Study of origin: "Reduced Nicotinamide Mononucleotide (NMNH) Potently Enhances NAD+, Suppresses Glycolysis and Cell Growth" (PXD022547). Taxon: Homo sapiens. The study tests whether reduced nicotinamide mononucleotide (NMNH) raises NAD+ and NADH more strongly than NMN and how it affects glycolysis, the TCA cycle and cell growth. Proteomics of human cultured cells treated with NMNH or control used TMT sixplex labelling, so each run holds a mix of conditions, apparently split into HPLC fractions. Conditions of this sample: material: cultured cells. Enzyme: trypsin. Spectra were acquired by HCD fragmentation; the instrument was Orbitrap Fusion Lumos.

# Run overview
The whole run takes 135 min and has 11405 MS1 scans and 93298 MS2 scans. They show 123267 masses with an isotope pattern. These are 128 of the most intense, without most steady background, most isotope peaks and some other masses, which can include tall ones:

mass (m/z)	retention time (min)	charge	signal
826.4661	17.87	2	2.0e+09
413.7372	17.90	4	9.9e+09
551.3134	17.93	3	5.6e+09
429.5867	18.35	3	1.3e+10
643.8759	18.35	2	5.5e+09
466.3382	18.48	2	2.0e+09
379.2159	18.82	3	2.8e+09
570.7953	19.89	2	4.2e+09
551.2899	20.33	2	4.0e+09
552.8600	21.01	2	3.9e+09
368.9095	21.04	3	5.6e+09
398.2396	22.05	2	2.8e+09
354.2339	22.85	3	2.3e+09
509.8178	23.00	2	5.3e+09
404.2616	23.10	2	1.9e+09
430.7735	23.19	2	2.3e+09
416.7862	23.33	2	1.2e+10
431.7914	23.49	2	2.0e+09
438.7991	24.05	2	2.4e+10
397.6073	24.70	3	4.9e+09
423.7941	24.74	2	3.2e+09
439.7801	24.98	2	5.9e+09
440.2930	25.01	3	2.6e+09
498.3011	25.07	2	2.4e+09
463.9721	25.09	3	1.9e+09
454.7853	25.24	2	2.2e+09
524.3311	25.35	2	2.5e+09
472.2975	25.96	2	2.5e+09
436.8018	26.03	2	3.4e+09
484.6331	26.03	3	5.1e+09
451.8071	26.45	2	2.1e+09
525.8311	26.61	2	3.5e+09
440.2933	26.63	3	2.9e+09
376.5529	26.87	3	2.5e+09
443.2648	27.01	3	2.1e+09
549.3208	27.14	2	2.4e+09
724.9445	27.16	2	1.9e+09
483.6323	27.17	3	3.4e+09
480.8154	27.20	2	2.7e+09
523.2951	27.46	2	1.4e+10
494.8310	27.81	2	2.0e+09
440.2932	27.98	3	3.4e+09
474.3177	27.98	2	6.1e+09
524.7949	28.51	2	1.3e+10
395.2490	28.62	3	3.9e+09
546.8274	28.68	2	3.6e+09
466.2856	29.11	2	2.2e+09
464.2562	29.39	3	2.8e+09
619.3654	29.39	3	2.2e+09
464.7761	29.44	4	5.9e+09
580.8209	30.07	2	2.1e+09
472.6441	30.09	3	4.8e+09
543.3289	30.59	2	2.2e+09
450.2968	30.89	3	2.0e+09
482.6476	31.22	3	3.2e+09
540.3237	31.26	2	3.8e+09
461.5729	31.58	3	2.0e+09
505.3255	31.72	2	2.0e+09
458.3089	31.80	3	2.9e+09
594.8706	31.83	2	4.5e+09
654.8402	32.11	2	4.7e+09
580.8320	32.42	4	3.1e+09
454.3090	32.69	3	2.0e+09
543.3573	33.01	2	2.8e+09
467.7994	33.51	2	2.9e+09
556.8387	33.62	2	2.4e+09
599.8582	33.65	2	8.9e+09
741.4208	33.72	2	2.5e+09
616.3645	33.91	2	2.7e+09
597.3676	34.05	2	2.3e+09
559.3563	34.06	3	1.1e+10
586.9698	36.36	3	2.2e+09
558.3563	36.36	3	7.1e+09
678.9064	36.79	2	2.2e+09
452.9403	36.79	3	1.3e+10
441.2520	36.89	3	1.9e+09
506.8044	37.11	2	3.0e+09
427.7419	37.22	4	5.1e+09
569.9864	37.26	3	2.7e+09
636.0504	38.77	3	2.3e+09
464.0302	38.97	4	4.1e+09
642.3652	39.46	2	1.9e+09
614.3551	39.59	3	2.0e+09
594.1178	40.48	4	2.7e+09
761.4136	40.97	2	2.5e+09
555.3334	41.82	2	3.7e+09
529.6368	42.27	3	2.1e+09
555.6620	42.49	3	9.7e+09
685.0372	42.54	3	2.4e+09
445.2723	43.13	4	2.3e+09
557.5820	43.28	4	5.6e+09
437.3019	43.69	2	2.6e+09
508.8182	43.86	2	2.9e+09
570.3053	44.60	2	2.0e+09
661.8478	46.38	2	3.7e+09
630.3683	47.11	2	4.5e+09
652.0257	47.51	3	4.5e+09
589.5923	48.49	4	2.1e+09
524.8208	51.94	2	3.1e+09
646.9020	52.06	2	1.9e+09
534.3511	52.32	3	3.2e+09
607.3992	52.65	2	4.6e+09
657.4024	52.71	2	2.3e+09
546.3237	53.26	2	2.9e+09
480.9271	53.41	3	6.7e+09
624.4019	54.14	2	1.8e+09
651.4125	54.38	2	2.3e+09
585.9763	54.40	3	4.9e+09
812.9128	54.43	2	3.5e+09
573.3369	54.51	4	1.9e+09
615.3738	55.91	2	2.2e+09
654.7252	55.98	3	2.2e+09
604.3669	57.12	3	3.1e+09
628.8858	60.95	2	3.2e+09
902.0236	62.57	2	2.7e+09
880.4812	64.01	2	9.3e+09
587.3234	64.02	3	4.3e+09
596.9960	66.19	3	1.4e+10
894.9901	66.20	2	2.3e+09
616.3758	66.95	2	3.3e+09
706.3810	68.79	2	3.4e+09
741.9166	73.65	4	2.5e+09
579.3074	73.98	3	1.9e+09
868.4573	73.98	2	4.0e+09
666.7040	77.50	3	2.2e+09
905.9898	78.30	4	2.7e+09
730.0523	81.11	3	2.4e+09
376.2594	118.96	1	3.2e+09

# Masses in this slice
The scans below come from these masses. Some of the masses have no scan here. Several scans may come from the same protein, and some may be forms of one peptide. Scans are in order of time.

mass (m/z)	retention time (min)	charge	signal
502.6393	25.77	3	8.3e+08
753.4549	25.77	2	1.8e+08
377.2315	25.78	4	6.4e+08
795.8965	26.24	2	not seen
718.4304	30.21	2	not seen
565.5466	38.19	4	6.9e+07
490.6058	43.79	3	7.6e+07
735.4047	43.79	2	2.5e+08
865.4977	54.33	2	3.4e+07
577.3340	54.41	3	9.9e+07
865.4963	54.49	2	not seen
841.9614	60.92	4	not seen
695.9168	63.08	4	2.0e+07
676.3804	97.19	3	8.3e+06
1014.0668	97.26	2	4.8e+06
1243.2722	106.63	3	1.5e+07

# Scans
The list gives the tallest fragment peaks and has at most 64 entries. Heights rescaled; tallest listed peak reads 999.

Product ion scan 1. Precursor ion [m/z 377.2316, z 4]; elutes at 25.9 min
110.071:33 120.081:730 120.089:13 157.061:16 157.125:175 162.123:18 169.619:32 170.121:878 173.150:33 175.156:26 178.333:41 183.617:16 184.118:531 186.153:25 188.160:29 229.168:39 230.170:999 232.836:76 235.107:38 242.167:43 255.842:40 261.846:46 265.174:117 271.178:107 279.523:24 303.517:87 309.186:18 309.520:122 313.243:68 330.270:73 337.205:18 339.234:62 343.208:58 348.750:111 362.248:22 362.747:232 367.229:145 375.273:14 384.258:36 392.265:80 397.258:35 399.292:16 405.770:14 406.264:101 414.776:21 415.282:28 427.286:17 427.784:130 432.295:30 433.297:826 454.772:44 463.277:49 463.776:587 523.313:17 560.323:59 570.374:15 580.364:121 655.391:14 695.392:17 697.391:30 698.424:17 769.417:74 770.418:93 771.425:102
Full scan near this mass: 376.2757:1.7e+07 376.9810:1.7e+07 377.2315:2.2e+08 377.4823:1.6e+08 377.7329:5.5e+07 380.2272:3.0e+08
Labelled peaks: tag ion 230.170; y(2) 433.297; Imm-F 120.081; b(4)^2+ 463.776; b(1)^2+ 184.118; b(2)^2+ 362.747; b(1) 367.229; b(4)^3+ 309.520; y(3) 580.364; b(3)^3+ 271.178; b(3)^2+ 406.264; a(1) 339.234; internal K(tmt)SD 560.323; b(4)-H2O^2+ 454.772; b(2)^3+ 242.167; b(3)-H2O^2+ 397.258; Imm-H 110.071; y(4) 695.392
Possible peptides:
#1 (tmt)-HK(tmt)SDFGK(tmt) (95%)
Protein: Calreticulin (CALR, P27797)

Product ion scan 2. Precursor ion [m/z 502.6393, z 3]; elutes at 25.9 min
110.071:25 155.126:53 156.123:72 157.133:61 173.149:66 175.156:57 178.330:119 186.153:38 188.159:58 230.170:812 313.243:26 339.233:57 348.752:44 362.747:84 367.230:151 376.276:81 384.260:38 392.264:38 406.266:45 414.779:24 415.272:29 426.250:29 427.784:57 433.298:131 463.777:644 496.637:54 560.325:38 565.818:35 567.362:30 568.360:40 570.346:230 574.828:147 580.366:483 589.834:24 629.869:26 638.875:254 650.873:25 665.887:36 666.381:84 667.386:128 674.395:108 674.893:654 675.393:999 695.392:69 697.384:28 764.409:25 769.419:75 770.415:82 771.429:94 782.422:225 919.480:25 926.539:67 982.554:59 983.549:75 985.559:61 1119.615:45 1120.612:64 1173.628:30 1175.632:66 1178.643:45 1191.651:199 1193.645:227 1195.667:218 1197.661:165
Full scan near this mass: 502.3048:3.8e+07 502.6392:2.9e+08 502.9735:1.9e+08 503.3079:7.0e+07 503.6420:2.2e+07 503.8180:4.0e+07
Same neutral mass as scan 1, at another charge and at about the same time. The peaks in common include that scan's b(1), b(2)^2+, b(3)^2+, b(4)^2+, y(2), y(3) and y(4).
Labelled peaks: tag ion 230.170; b(4)^2+ 463.777; y(3) 580.366; y(6)^2+ 570.346; y(5) 782.422; b(1) 367.230; y(2) 433.298; b(2)^2+ 362.747; y(1) 376.276; y(4) 695.392; b(4) 926.539; a(1) 339.233; p-H2O^3+ 496.637; b(3)^2+ 406.266; internal K(tmt)SD 560.325; b(6)^2+ 565.818; Imm-H 110.071; y(5)-H2O 764.409
Possible peptides:
#1 (tmt)-HK(tmt)SDFGK(tmt) (99%)
Protein: Calreticulin (CALR, P27797)

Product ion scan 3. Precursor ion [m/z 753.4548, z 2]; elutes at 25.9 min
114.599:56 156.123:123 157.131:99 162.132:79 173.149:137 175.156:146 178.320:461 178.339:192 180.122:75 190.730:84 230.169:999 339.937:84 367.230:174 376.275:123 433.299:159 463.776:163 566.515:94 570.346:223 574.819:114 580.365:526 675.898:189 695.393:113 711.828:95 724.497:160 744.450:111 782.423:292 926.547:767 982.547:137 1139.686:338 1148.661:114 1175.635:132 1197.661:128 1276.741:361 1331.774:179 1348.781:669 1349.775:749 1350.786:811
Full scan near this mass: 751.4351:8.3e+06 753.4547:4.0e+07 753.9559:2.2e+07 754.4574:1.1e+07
Same neutral mass as scan 2, in a different charge state and at about the same time. Recurring here: that scan's b(4), b(4)^2+, y(1), y(2), y(3), y(4), y(5) and y(6)^2+.
Labelled peaks: tag ion 230.169; b(4) 926.547; y(3) 580.365; y(6) 1139.686; y(5) 782.423; y(6)^2+ 570.346; b(1) 367.230; b(4)^2+ 463.776; b(2) 724.497; y(2) 433.299; y(1) 376.275; y(4) 695.393; p-H2O^2+ 744.450
Possible peptides:
#1 (tmt)-HK(tmt)SDFGK(tmt) (99%)
Protein: Calreticulin (CALR, P27797)

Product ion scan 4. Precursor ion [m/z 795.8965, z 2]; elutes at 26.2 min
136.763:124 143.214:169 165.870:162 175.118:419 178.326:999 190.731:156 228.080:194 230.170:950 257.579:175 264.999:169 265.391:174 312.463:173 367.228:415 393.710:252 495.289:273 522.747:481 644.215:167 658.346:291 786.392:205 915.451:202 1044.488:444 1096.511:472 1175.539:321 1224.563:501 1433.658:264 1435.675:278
Labelled peaks: tag ion 230.170; y(9) 1224.563; b(6)^2+ 522.747; y(8) 1096.511; b(6) 1044.488; y(1) 175.118; b(1) 367.228; b(7) 1175.539; b(3) 658.346; b(2) 495.289; b(5) 915.451
Possible peptides:
#1 (tmt)-HQYQEEMIQR (99%)
Protein: OTU domain-containing protein 7B (OTUD7B, Q6GQQ9)

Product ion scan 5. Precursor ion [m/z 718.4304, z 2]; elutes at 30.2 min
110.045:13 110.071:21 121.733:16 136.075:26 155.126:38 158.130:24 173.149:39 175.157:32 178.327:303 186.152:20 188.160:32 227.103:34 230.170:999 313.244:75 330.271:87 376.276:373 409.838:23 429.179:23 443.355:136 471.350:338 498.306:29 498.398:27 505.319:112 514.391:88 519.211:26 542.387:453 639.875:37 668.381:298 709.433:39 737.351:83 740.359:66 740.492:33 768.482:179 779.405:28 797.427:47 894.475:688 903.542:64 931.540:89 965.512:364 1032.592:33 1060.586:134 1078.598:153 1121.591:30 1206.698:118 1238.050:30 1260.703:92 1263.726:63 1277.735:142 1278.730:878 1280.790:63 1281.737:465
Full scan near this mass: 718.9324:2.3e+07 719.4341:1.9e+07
Labelled peaks: tag ion 230.170; y(5) 894.475; b(3) 542.387; y(1) 376.276; y(6) 965.512; b(2) 471.350; y(3) 668.381; b(5) 768.482; y(7) 1078.598; a(2) 443.355; b(7) 1060.586; y(2) 505.319; b(6) 931.540; a(3) 514.391; a(1) 330.271; y(4) 797.427; p-H2O^2+ 709.433; internal PE 227.103; a(7) 1032.592; a(5) 740.492; internal PEYE 519.211; Imm-Y 136.075
Possible peptides:
#1 K(tmt)LAPEYEK(tmt) (65%)
#2 (tmt)-KLAPEYEK(tmt) (30%)
Localization is not certain.
Protein: Protein disulfide-isomerase A4 (PDIA4, P13667)

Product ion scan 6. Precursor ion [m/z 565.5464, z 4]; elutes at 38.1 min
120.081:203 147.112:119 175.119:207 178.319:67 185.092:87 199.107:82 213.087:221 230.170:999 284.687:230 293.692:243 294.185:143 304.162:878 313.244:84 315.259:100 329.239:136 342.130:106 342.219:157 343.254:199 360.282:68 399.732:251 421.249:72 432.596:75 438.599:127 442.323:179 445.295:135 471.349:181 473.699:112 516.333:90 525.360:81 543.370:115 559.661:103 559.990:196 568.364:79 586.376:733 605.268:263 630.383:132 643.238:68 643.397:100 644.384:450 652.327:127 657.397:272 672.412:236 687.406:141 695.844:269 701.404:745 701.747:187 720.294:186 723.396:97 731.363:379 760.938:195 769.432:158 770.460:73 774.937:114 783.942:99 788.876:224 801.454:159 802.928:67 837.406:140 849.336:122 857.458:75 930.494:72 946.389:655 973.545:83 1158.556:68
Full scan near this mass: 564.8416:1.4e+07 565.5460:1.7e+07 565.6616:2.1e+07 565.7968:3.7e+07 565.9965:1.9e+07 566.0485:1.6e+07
Labelled peaks: tag ion 230.170; y(2) 304.162; b(3) 586.376; y(7) 946.389; y(10)^2+ 731.363; b(8)^2+ 657.397; y(9)^2+ 695.844; y(4) 605.268; b(5)^2+ 399.732; b(3)^2+ 293.692; b(3)-H2O^2+ 284.687; y(11)^2+ 788.876; internal DP 213.087; y(1) 175.119; y(5) 720.294; b(2) 471.349; b(4)^2+ 342.219; y(12)^2+ 837.406; internal SK(tmt) 445.295; b(8)^3+ 438.599; y(8)^2+ 652.327; y(6) 849.336; y(7)^2+ 473.699; internal PED 342.130; internal ASK(tmt) 516.333; internal DP-CO 185.092; b(3)-H2O 568.364; internal PEDWD 643.238
Possible peptides:
#1 IK(tmt)DPDASK(tmt)PEDWDER (99%)
Protein: Calreticulin (CALR, P27797)

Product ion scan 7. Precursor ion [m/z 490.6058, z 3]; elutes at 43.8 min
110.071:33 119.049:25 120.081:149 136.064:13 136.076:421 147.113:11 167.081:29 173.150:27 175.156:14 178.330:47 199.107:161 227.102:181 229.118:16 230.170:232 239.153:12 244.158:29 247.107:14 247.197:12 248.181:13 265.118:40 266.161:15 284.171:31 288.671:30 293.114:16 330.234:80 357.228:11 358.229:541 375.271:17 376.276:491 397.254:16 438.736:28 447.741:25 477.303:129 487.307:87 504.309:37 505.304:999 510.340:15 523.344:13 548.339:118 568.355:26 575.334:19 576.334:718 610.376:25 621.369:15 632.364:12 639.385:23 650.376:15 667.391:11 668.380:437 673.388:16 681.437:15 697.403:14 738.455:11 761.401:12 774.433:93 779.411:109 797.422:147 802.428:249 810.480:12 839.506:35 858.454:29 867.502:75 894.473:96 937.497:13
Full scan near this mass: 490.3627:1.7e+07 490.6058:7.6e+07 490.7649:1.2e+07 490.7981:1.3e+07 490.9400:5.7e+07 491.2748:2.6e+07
Labelled peaks: b(3) 576.334; b(1) 358.229; y(1) 376.276; y(3) 668.380; Imm-Y 136.076; b(5) 802.428; tag ion 230.170; internal PE 227.102; internal PE-CO 199.107; Imm-F 120.081; y(4) 797.422; a(2) 477.303; a(3) 548.339; y(4)-H2O 779.411; y(5) 894.473; a(5) 774.433; y(2)-H2O 487.307; a(1) 330.234; internal EY-CO 265.118; y(2)-H2O^2+ 244.158; y(5)-H2O^2+ 438.736; y(5)^2+ 447.741; b(4) 673.388; internal EY 293.114; y(3)-H2O 650.376
Possible peptides:
#1 (tmt)-QFAPEYEK(tmt) (99%)
Protein: Protein disulfide-isomerase A4 (PDIA4, P13667)

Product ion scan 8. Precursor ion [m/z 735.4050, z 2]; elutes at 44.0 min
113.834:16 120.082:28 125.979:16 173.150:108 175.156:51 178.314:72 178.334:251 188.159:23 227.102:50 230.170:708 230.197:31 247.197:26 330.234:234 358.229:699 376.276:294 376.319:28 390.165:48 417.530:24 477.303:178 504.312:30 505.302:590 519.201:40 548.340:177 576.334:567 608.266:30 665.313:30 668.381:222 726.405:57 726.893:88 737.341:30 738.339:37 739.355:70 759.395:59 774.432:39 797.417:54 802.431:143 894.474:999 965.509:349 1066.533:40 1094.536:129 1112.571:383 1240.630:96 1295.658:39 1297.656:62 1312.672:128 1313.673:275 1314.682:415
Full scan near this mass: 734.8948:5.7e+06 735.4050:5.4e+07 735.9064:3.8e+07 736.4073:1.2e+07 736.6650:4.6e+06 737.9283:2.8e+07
Same neutral mass as scan 7, at another charge and at about the same time. The peaks in common include that scan's b(1), b(3), b(5), y(1), y(3), y(4) and y(5).
Labelled peaks: y(5) 894.474; tag ion 230.170; b(1) 358.229; b(2) 505.302; b(3) 576.334; y(7) 1112.571; y(1) 376.276; a(1) 330.234; y(3) 668.381; a(2) 477.303; a(3) 548.340; b(5) 802.431; b(7) 1094.536; p-NH3^2+ 726.893; p-H2O^2+ 726.405; y(4) 797.417; internal PE 227.102; internal PEY 390.165; a(5) 774.432; Imm-F 120.082
Possible peptides:
#1 (tmt)-QFAPEYEK(tmt) (99%)
Protein: Protein disulfide-isomerase A4 (PDIA4, P13667)

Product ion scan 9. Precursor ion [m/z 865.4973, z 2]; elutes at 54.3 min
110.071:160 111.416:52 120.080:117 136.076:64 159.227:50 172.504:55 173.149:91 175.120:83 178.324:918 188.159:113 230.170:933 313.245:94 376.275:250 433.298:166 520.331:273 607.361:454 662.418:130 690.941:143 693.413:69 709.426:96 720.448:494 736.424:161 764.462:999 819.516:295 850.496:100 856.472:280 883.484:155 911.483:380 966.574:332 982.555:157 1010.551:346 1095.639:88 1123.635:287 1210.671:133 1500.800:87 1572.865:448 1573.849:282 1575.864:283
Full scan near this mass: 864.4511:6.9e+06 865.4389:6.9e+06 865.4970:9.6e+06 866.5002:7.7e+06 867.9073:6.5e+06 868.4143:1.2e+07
Labelled peaks: y(10)^2+ 764.462; tag ion 230.170; y(5) 720.448; y(4) 607.361; b(6) 911.483; b(7) 1010.551; y(7) 966.574; y(6) 819.516; b(8) 1123.635; y(3) 520.331; y(1) 376.275; y(2) 433.298; a(7) 982.555; a(6) 883.484; y(9)^2+ 690.941; b(9) 1210.671; y(8)^2+ 662.418; Imm-F 120.080; internal FGK(tmt)F 709.426; a(8) 1095.639
Possible peptides:
#1 SDFGK(tmt)FVLSSGK(tmt) (99%)
Protein: Calreticulin (CALR, P27797)

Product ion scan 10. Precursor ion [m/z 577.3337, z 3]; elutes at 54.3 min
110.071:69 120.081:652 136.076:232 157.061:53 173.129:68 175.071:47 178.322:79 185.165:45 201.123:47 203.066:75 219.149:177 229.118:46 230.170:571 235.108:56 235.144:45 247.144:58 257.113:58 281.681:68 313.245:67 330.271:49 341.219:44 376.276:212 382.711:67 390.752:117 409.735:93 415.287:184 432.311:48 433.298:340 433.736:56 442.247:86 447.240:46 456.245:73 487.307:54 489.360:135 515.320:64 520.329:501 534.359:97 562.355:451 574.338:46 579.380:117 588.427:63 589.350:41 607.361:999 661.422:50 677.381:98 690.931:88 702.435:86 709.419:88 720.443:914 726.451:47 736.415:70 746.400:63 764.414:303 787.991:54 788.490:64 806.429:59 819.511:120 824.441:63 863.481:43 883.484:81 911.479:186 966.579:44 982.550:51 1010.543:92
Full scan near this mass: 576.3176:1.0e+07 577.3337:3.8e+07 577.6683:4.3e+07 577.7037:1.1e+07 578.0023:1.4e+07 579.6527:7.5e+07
Same neutral mass as scan 9, in a different charge state and at about the same time. Recurring here: that scan's y(1), y(2), y(3), y(4), y(5), y(6), y(7) and y(9)^2+.
Labelled peaks: y(4) 607.361; y(5) 720.443; Imm-F 120.081; tag ion 230.170; y(3) 520.329; internal FGK(tmt) 562.355; y(2) 433.298; b(5) 764.414; y(1) 376.276; b(6) 911.479; y(2)-H2O 415.287; internal FV-CO 219.149; y(6) 819.511; internal DFGK(tmt) 677.381; b(7) 1010.543; internal FGK(tmt)F 709.419; y(9)^2+ 690.931; y(5)-H2O 702.435; a(6) 883.484; b(2) 203.066; b(6)^2+ 456.245; a(5) 736.415; internal LS-CO 173.129; b(5)^2+ 382.711; b(5)-H2O 746.400; internal FV 247.144; a(7) 982.550; internal GK(tmt)FV 661.422; internal LS 201.123; a(2) 175.071; b(6)-H2O^2+ 447.240; y(7) 966.579; y(4)-H2O 589.350
Possible peptides:
#1 SDFGK(tmt)FVLSSGK(tmt) (99%)
Protein: Calreticulin (CALR, P27797)

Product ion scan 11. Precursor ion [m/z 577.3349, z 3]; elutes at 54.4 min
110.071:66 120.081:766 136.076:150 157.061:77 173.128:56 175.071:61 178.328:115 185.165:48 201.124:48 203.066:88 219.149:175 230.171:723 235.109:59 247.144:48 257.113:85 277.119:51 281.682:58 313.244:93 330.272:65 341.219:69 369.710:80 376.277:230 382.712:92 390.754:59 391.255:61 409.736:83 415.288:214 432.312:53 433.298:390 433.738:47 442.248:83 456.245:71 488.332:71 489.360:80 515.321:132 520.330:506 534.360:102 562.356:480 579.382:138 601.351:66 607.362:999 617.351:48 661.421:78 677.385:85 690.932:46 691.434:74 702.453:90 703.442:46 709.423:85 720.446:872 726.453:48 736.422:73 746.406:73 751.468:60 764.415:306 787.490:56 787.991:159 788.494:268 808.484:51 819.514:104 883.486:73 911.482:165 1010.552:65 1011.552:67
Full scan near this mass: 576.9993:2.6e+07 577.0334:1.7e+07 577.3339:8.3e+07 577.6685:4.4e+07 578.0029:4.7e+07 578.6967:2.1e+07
Same neutral mass as scan 9, in a different charge state and at about the same time. Shared peaks include that scan's b(7), y(1), y(2), y(3), y(4), y(5), y(6) and y(9)^2+.
Labelled peaks: y(4) 607.362; y(5) 720.446; Imm-F 120.081; tag ion 230.171; y(3) 520.330; internal FGK(tmt) 562.356; y(2) 433.298; b(5) 764.415; y(1) 376.277; y(2)-H2O 415.288; internal FV-CO 219.149; b(6) 911.482; y(6) 819.514; b(5)^2+ 382.712; b(2) 203.066; internal FGK(tmt)F 709.423; internal DFGK(tmt) 677.385; internal GK(tmt)FV 661.421; y(9)^2+ M+1 691.434; a(6) 883.486; b(5)-H2O 746.406; a(5) 736.422; b(6)^2+ 456.245; b(7) M+1 1011.552; b(7) 1010.552; a(2) 175.071; internal LS-CO 173.128; internal FV 247.144; internal LS 201.124; y(9)^2+ 690.932
Possible peptides:
#1 SDFGK(tmt)FVLSSGK(tmt) (99%)
Protein: Calreticulin (CALR, P27797)

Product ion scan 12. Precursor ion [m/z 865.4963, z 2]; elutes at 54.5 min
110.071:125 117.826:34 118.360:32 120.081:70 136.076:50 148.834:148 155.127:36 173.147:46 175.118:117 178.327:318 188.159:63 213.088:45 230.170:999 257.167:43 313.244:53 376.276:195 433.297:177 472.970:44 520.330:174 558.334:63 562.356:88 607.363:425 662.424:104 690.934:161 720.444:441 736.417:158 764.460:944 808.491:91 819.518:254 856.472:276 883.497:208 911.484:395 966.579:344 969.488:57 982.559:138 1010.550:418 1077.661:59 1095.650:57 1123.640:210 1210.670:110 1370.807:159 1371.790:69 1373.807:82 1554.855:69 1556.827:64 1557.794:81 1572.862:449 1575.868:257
Same neutral mass as scan 10, at another charge and at about the same time. Shared peaks include scan 10's y(1), y(2), y(3), y(4), y(5), y(6), y(7) and y(9)^2+.
Labelled peaks: tag ion 230.170; y(5) 720.444; y(4) 607.363; b(7) 1010.550; b(6) 911.484; y(7) 966.579; y(6) 819.518; b(8) 1123.640; y(1) 376.276; y(2) 433.297; y(3) 520.330; y(9)^2+ 690.934; a(7) 982.559; b(9) 1210.670; y(8)^2+ 662.424; internal FGK(tmt) 562.356; Imm-F 120.081
Possible peptides:
#1 SDFGK(tmt)FVLSSGK(tmt) (99%)
Protein: Calreticulin (CALR, P27797)

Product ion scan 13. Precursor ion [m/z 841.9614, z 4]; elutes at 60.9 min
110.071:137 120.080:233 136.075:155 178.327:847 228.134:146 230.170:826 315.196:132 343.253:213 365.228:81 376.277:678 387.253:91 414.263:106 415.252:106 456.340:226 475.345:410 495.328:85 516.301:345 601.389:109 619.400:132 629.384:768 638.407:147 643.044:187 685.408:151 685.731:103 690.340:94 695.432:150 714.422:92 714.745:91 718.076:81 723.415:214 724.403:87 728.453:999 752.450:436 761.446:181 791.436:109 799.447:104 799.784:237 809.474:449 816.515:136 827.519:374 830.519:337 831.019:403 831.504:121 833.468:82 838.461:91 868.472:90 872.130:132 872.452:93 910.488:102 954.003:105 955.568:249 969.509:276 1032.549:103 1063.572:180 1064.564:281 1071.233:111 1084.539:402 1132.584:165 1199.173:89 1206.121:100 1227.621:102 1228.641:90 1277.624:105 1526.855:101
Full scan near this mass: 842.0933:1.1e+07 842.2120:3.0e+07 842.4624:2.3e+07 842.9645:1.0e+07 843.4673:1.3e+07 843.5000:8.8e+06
Labelled peaks: b(5) 728.453; tag ion 230.170; b(4) 629.384; y(1) 376.277; y(6) 809.474; y(5) 752.450; y(2) 475.345; b(11)^2+ M+1 831.019; y(8) 1084.539; b(6) 827.519; b(3) 516.301; b(11)^2+ 830.519; y(7) 969.509; b(7) 955.568; b(17)^3+ M+1 799.784; Imm-F 120.080; b(15)^3+ 723.415; Imm-Y 136.075; b(14)^3+ 685.408; y(4) 695.432; y(3) 638.407; internal VQ 228.134; Imm-H 110.071; a(4) 601.389; b(2) 415.252; b(17)^3+ 799.447; a(2) 387.253; internal K(tmt)H 495.328
Possible peptides:
#1 (tmt)-GQTLVVQFTVK(tmt)HEQNIDC(cam)GGGYVK(tmt) (99%)
Protein: Calreticulin (CALR, P27797)

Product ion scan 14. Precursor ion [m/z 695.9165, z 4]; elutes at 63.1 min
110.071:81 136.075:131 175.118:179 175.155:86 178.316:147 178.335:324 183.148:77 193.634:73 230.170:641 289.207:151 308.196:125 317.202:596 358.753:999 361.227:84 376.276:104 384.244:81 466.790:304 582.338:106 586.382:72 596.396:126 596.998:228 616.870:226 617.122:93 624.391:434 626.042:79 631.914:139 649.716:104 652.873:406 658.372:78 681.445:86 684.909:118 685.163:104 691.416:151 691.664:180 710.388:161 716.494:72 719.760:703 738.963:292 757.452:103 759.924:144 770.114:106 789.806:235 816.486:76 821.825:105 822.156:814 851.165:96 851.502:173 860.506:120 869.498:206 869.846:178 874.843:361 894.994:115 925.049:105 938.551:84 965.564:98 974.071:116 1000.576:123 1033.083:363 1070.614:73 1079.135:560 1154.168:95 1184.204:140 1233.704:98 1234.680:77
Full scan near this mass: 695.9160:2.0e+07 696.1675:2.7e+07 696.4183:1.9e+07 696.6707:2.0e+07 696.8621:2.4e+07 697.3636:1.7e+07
Labelled peaks: y(4)^2+ 358.753; y(19)^3+ 822.156; y(16)^3+ 719.760; tag ion 230.170; b(1) 317.202; y(16)^2+ 1079.135; b(4) 624.391; y(10)^2+ 652.873; b(16)^2+ 1033.083; y(6)^2+ 466.790; b(10)^2+ 738.963; y(18)^3+ 789.806; y(19)^4+ 616.870; p-NH3^4+ 691.664; y(1) 175.118; y(11)^2+ 710.388; p-H2O^4+ 691.416; a(1) 289.207; y(12)^2+ 759.924; y(18)^2+ 1184.204; b(8)^2+ 631.914; a(4) 596.396; internal PPI 308.196; y(14)^2+ 974.071; b(14)^2+ 925.049; y(14)^3+ 649.716; y(17)^3+ 757.452; y(9) 1233.704; y(14)-NH3^2+ 965.564; y(19)^4+ M+1 617.122; b(9)^2+ 681.445; y(13)^2+ 938.551; y(13)^3+ 626.042; b(12)-NH3^2+ 816.486; y(16)-NH3^2+ 1070.614; y(4) 716.494; y(3)-NH3 586.382
Possible peptides:
#1 (tmt)-SPPIPLAK(tmt)VDATAETDLAK(tmt)R (99%)
Protein: Protein disulfide-isomerase A4 (PDIA4, P13667)

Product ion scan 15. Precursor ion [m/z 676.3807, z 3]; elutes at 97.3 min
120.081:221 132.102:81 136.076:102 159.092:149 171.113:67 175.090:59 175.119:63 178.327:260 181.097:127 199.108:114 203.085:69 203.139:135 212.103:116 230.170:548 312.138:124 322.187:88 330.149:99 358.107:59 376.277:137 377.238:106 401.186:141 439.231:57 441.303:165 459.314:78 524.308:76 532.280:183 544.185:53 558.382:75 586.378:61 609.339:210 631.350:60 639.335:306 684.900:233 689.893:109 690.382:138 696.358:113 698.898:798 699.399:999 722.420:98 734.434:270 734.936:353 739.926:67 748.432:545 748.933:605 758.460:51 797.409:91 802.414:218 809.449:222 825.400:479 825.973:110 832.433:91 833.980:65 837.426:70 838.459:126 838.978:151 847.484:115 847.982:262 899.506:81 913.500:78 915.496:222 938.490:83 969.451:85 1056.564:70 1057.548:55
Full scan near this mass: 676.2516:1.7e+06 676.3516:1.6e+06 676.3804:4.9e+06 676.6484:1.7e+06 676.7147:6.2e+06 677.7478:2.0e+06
Labelled peaks: b(8)^2+ M+1 699.399; b(8)^2+ 698.898; b(9)^2+ M+1 748.933; tag ion 230.170; b(9)^2+ 748.432; b(5) 825.400; b(3) 639.335; Imm-F 120.081; y(5) 532.280; internal PTMA 401.186; b(8)-NH3^2+ 690.382; y(2) 203.139; internal PTM-H2O 312.138; b(11)^2+ 847.484; b(4) 696.358; b(8)-H2O^2+ 689.893; b(1) 377.238; internal PTM 330.149; a(5) 797.409; b(6) 938.490; y(1) 132.102; b(2) 524.308; internal TK(tmt)V 558.382; b(9)-NH3^2+ 739.926; y(6) 631.350
Possible peptides:
#1 (tmt)-FFDGELTK(tmt)VPTMAL (99%)
Protein: Glucosamine-6-phosphate deaminase 1 (GNPDA1, P46926)

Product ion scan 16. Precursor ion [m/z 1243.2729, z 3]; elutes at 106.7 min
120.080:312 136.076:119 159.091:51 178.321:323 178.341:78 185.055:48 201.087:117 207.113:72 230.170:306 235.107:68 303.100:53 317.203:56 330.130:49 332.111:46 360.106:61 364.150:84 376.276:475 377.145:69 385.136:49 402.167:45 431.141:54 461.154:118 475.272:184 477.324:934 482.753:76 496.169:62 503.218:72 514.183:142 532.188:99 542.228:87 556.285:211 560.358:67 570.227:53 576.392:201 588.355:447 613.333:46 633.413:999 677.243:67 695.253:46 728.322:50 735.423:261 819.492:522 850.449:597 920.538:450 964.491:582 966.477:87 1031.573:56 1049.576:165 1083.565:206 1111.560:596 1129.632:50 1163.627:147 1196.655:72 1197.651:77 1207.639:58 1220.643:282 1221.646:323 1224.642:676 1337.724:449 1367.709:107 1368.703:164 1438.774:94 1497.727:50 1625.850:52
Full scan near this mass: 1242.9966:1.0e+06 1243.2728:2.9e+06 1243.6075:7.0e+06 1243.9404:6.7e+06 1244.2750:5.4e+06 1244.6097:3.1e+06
Labelled peaks: y(4) 633.413; y(2) 477.324; b(9) 1224.642; b(6) 850.449; b(8) 1111.560; b(7) 964.491; y(5) 819.492; y(1) 376.276; y(6) 920.538; b(10) 1337.724; b(4) 588.355; y(9) M+1 1221.646; Imm-F 120.080; tag ion 230.170; y(9) 1220.643; b(5) 735.423; a(8) 1083.565; y(3) 576.392; b(3) 475.272; y(7) 1049.576; y(10) M+1 1368.703; y(8) 1163.627; Imm-Y 136.076; internal TN(deam)DE 461.154; internal EA 201.087; y(10) 1367.709; b(11) 1438.774; internal EAY 364.150; a(9) M+1 1197.651; a(9) 1196.655; internal AY-CO 207.113; internal FDN 377.145; internal AY 235.107; a(4) 560.358; internal N(deam)DE 360.106; y(7)-H2O 1031.573; b(1) 317.203; internal N(deam)DEA 431.141; Imm-W 159.091; internal AEE 330.130; internal TN(deam)D 332.111
Possible peptides:
#1 (tmt)-SGTIFDNFLITN(deam)DEAYAEEFGNETWGVTK(tmt) (50%)
#2 (tmt)-SGTIFDNFLITNDEAYAEEFGN(deam)ETWGVTK(tmt) (15%)
#3 something unlisted (35%)
Localization is not certain.
Protein: Calreticulin (CALR, P27797), if the peptide is right

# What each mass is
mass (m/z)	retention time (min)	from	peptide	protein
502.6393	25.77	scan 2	(tmt)-HK(tmt)SDFGK(tmt)	CALR
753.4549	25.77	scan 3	(tmt)-HK(tmt)SDFGK(tmt)	CALR
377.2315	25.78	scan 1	(tmt)-HK(tmt)SDFGK(tmt)	CALR
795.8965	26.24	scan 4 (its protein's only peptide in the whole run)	(tmt)-HQYQEEMIQR	OTUD7B (rests on one peptide)
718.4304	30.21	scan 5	K(tmt)LAPEYEK(tmt) (site uncertain)	PDIA4
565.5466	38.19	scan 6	IK(tmt)DPDASK(tmt)PEDWDER	CALR
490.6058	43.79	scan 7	(tmt)-QFAPEYEK(tmt)	PDIA4
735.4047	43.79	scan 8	(tmt)-QFAPEYEK(tmt)	PDIA4
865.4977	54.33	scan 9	SDFGK(tmt)FVLSSGK(tmt)	CALR
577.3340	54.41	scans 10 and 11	SDFGK(tmt)FVLSSGK(tmt)	CALR
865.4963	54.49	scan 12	SDFGK(tmt)FVLSSGK(tmt)	CALR
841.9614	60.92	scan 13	(tmt)-GQTLVVQFTVK(tmt)HEQNIDC(cam)GGGYVK(tmt)	CALR
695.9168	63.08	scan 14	(tmt)-SPPIPLAK(tmt)VDATAETDLAK(tmt)R	PDIA4
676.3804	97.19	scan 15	(tmt)-FFDGELTK(tmt)VPTMAL	GNPDA1
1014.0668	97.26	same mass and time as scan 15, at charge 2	(tmt)-FFDGELTK(tmt)VPTMAL	GNPDA1
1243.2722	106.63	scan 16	(tmt)-SGTIFDNFLITN(deam)DEAYAEEFGNETWGVTK(tmt) (only a guess)	CALR, if the peptide is right

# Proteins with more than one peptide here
- Scans 1, 2, 3, 6, 9, 10, 11, 12 and 13: 4 peptides of Calreticulin (CALR, P27797). These scans cover residues 42-55, 88-111 and 208-222 of its 417 residues. Scan 16 may belong here too.
- Scans 5, 7, 8 and 14: 3 peptides of Protein disulfide-isomerase A4 (PDIA4, P13667). These scans cover residues 96-103, 211-218 and 227-246 of its 645 residues.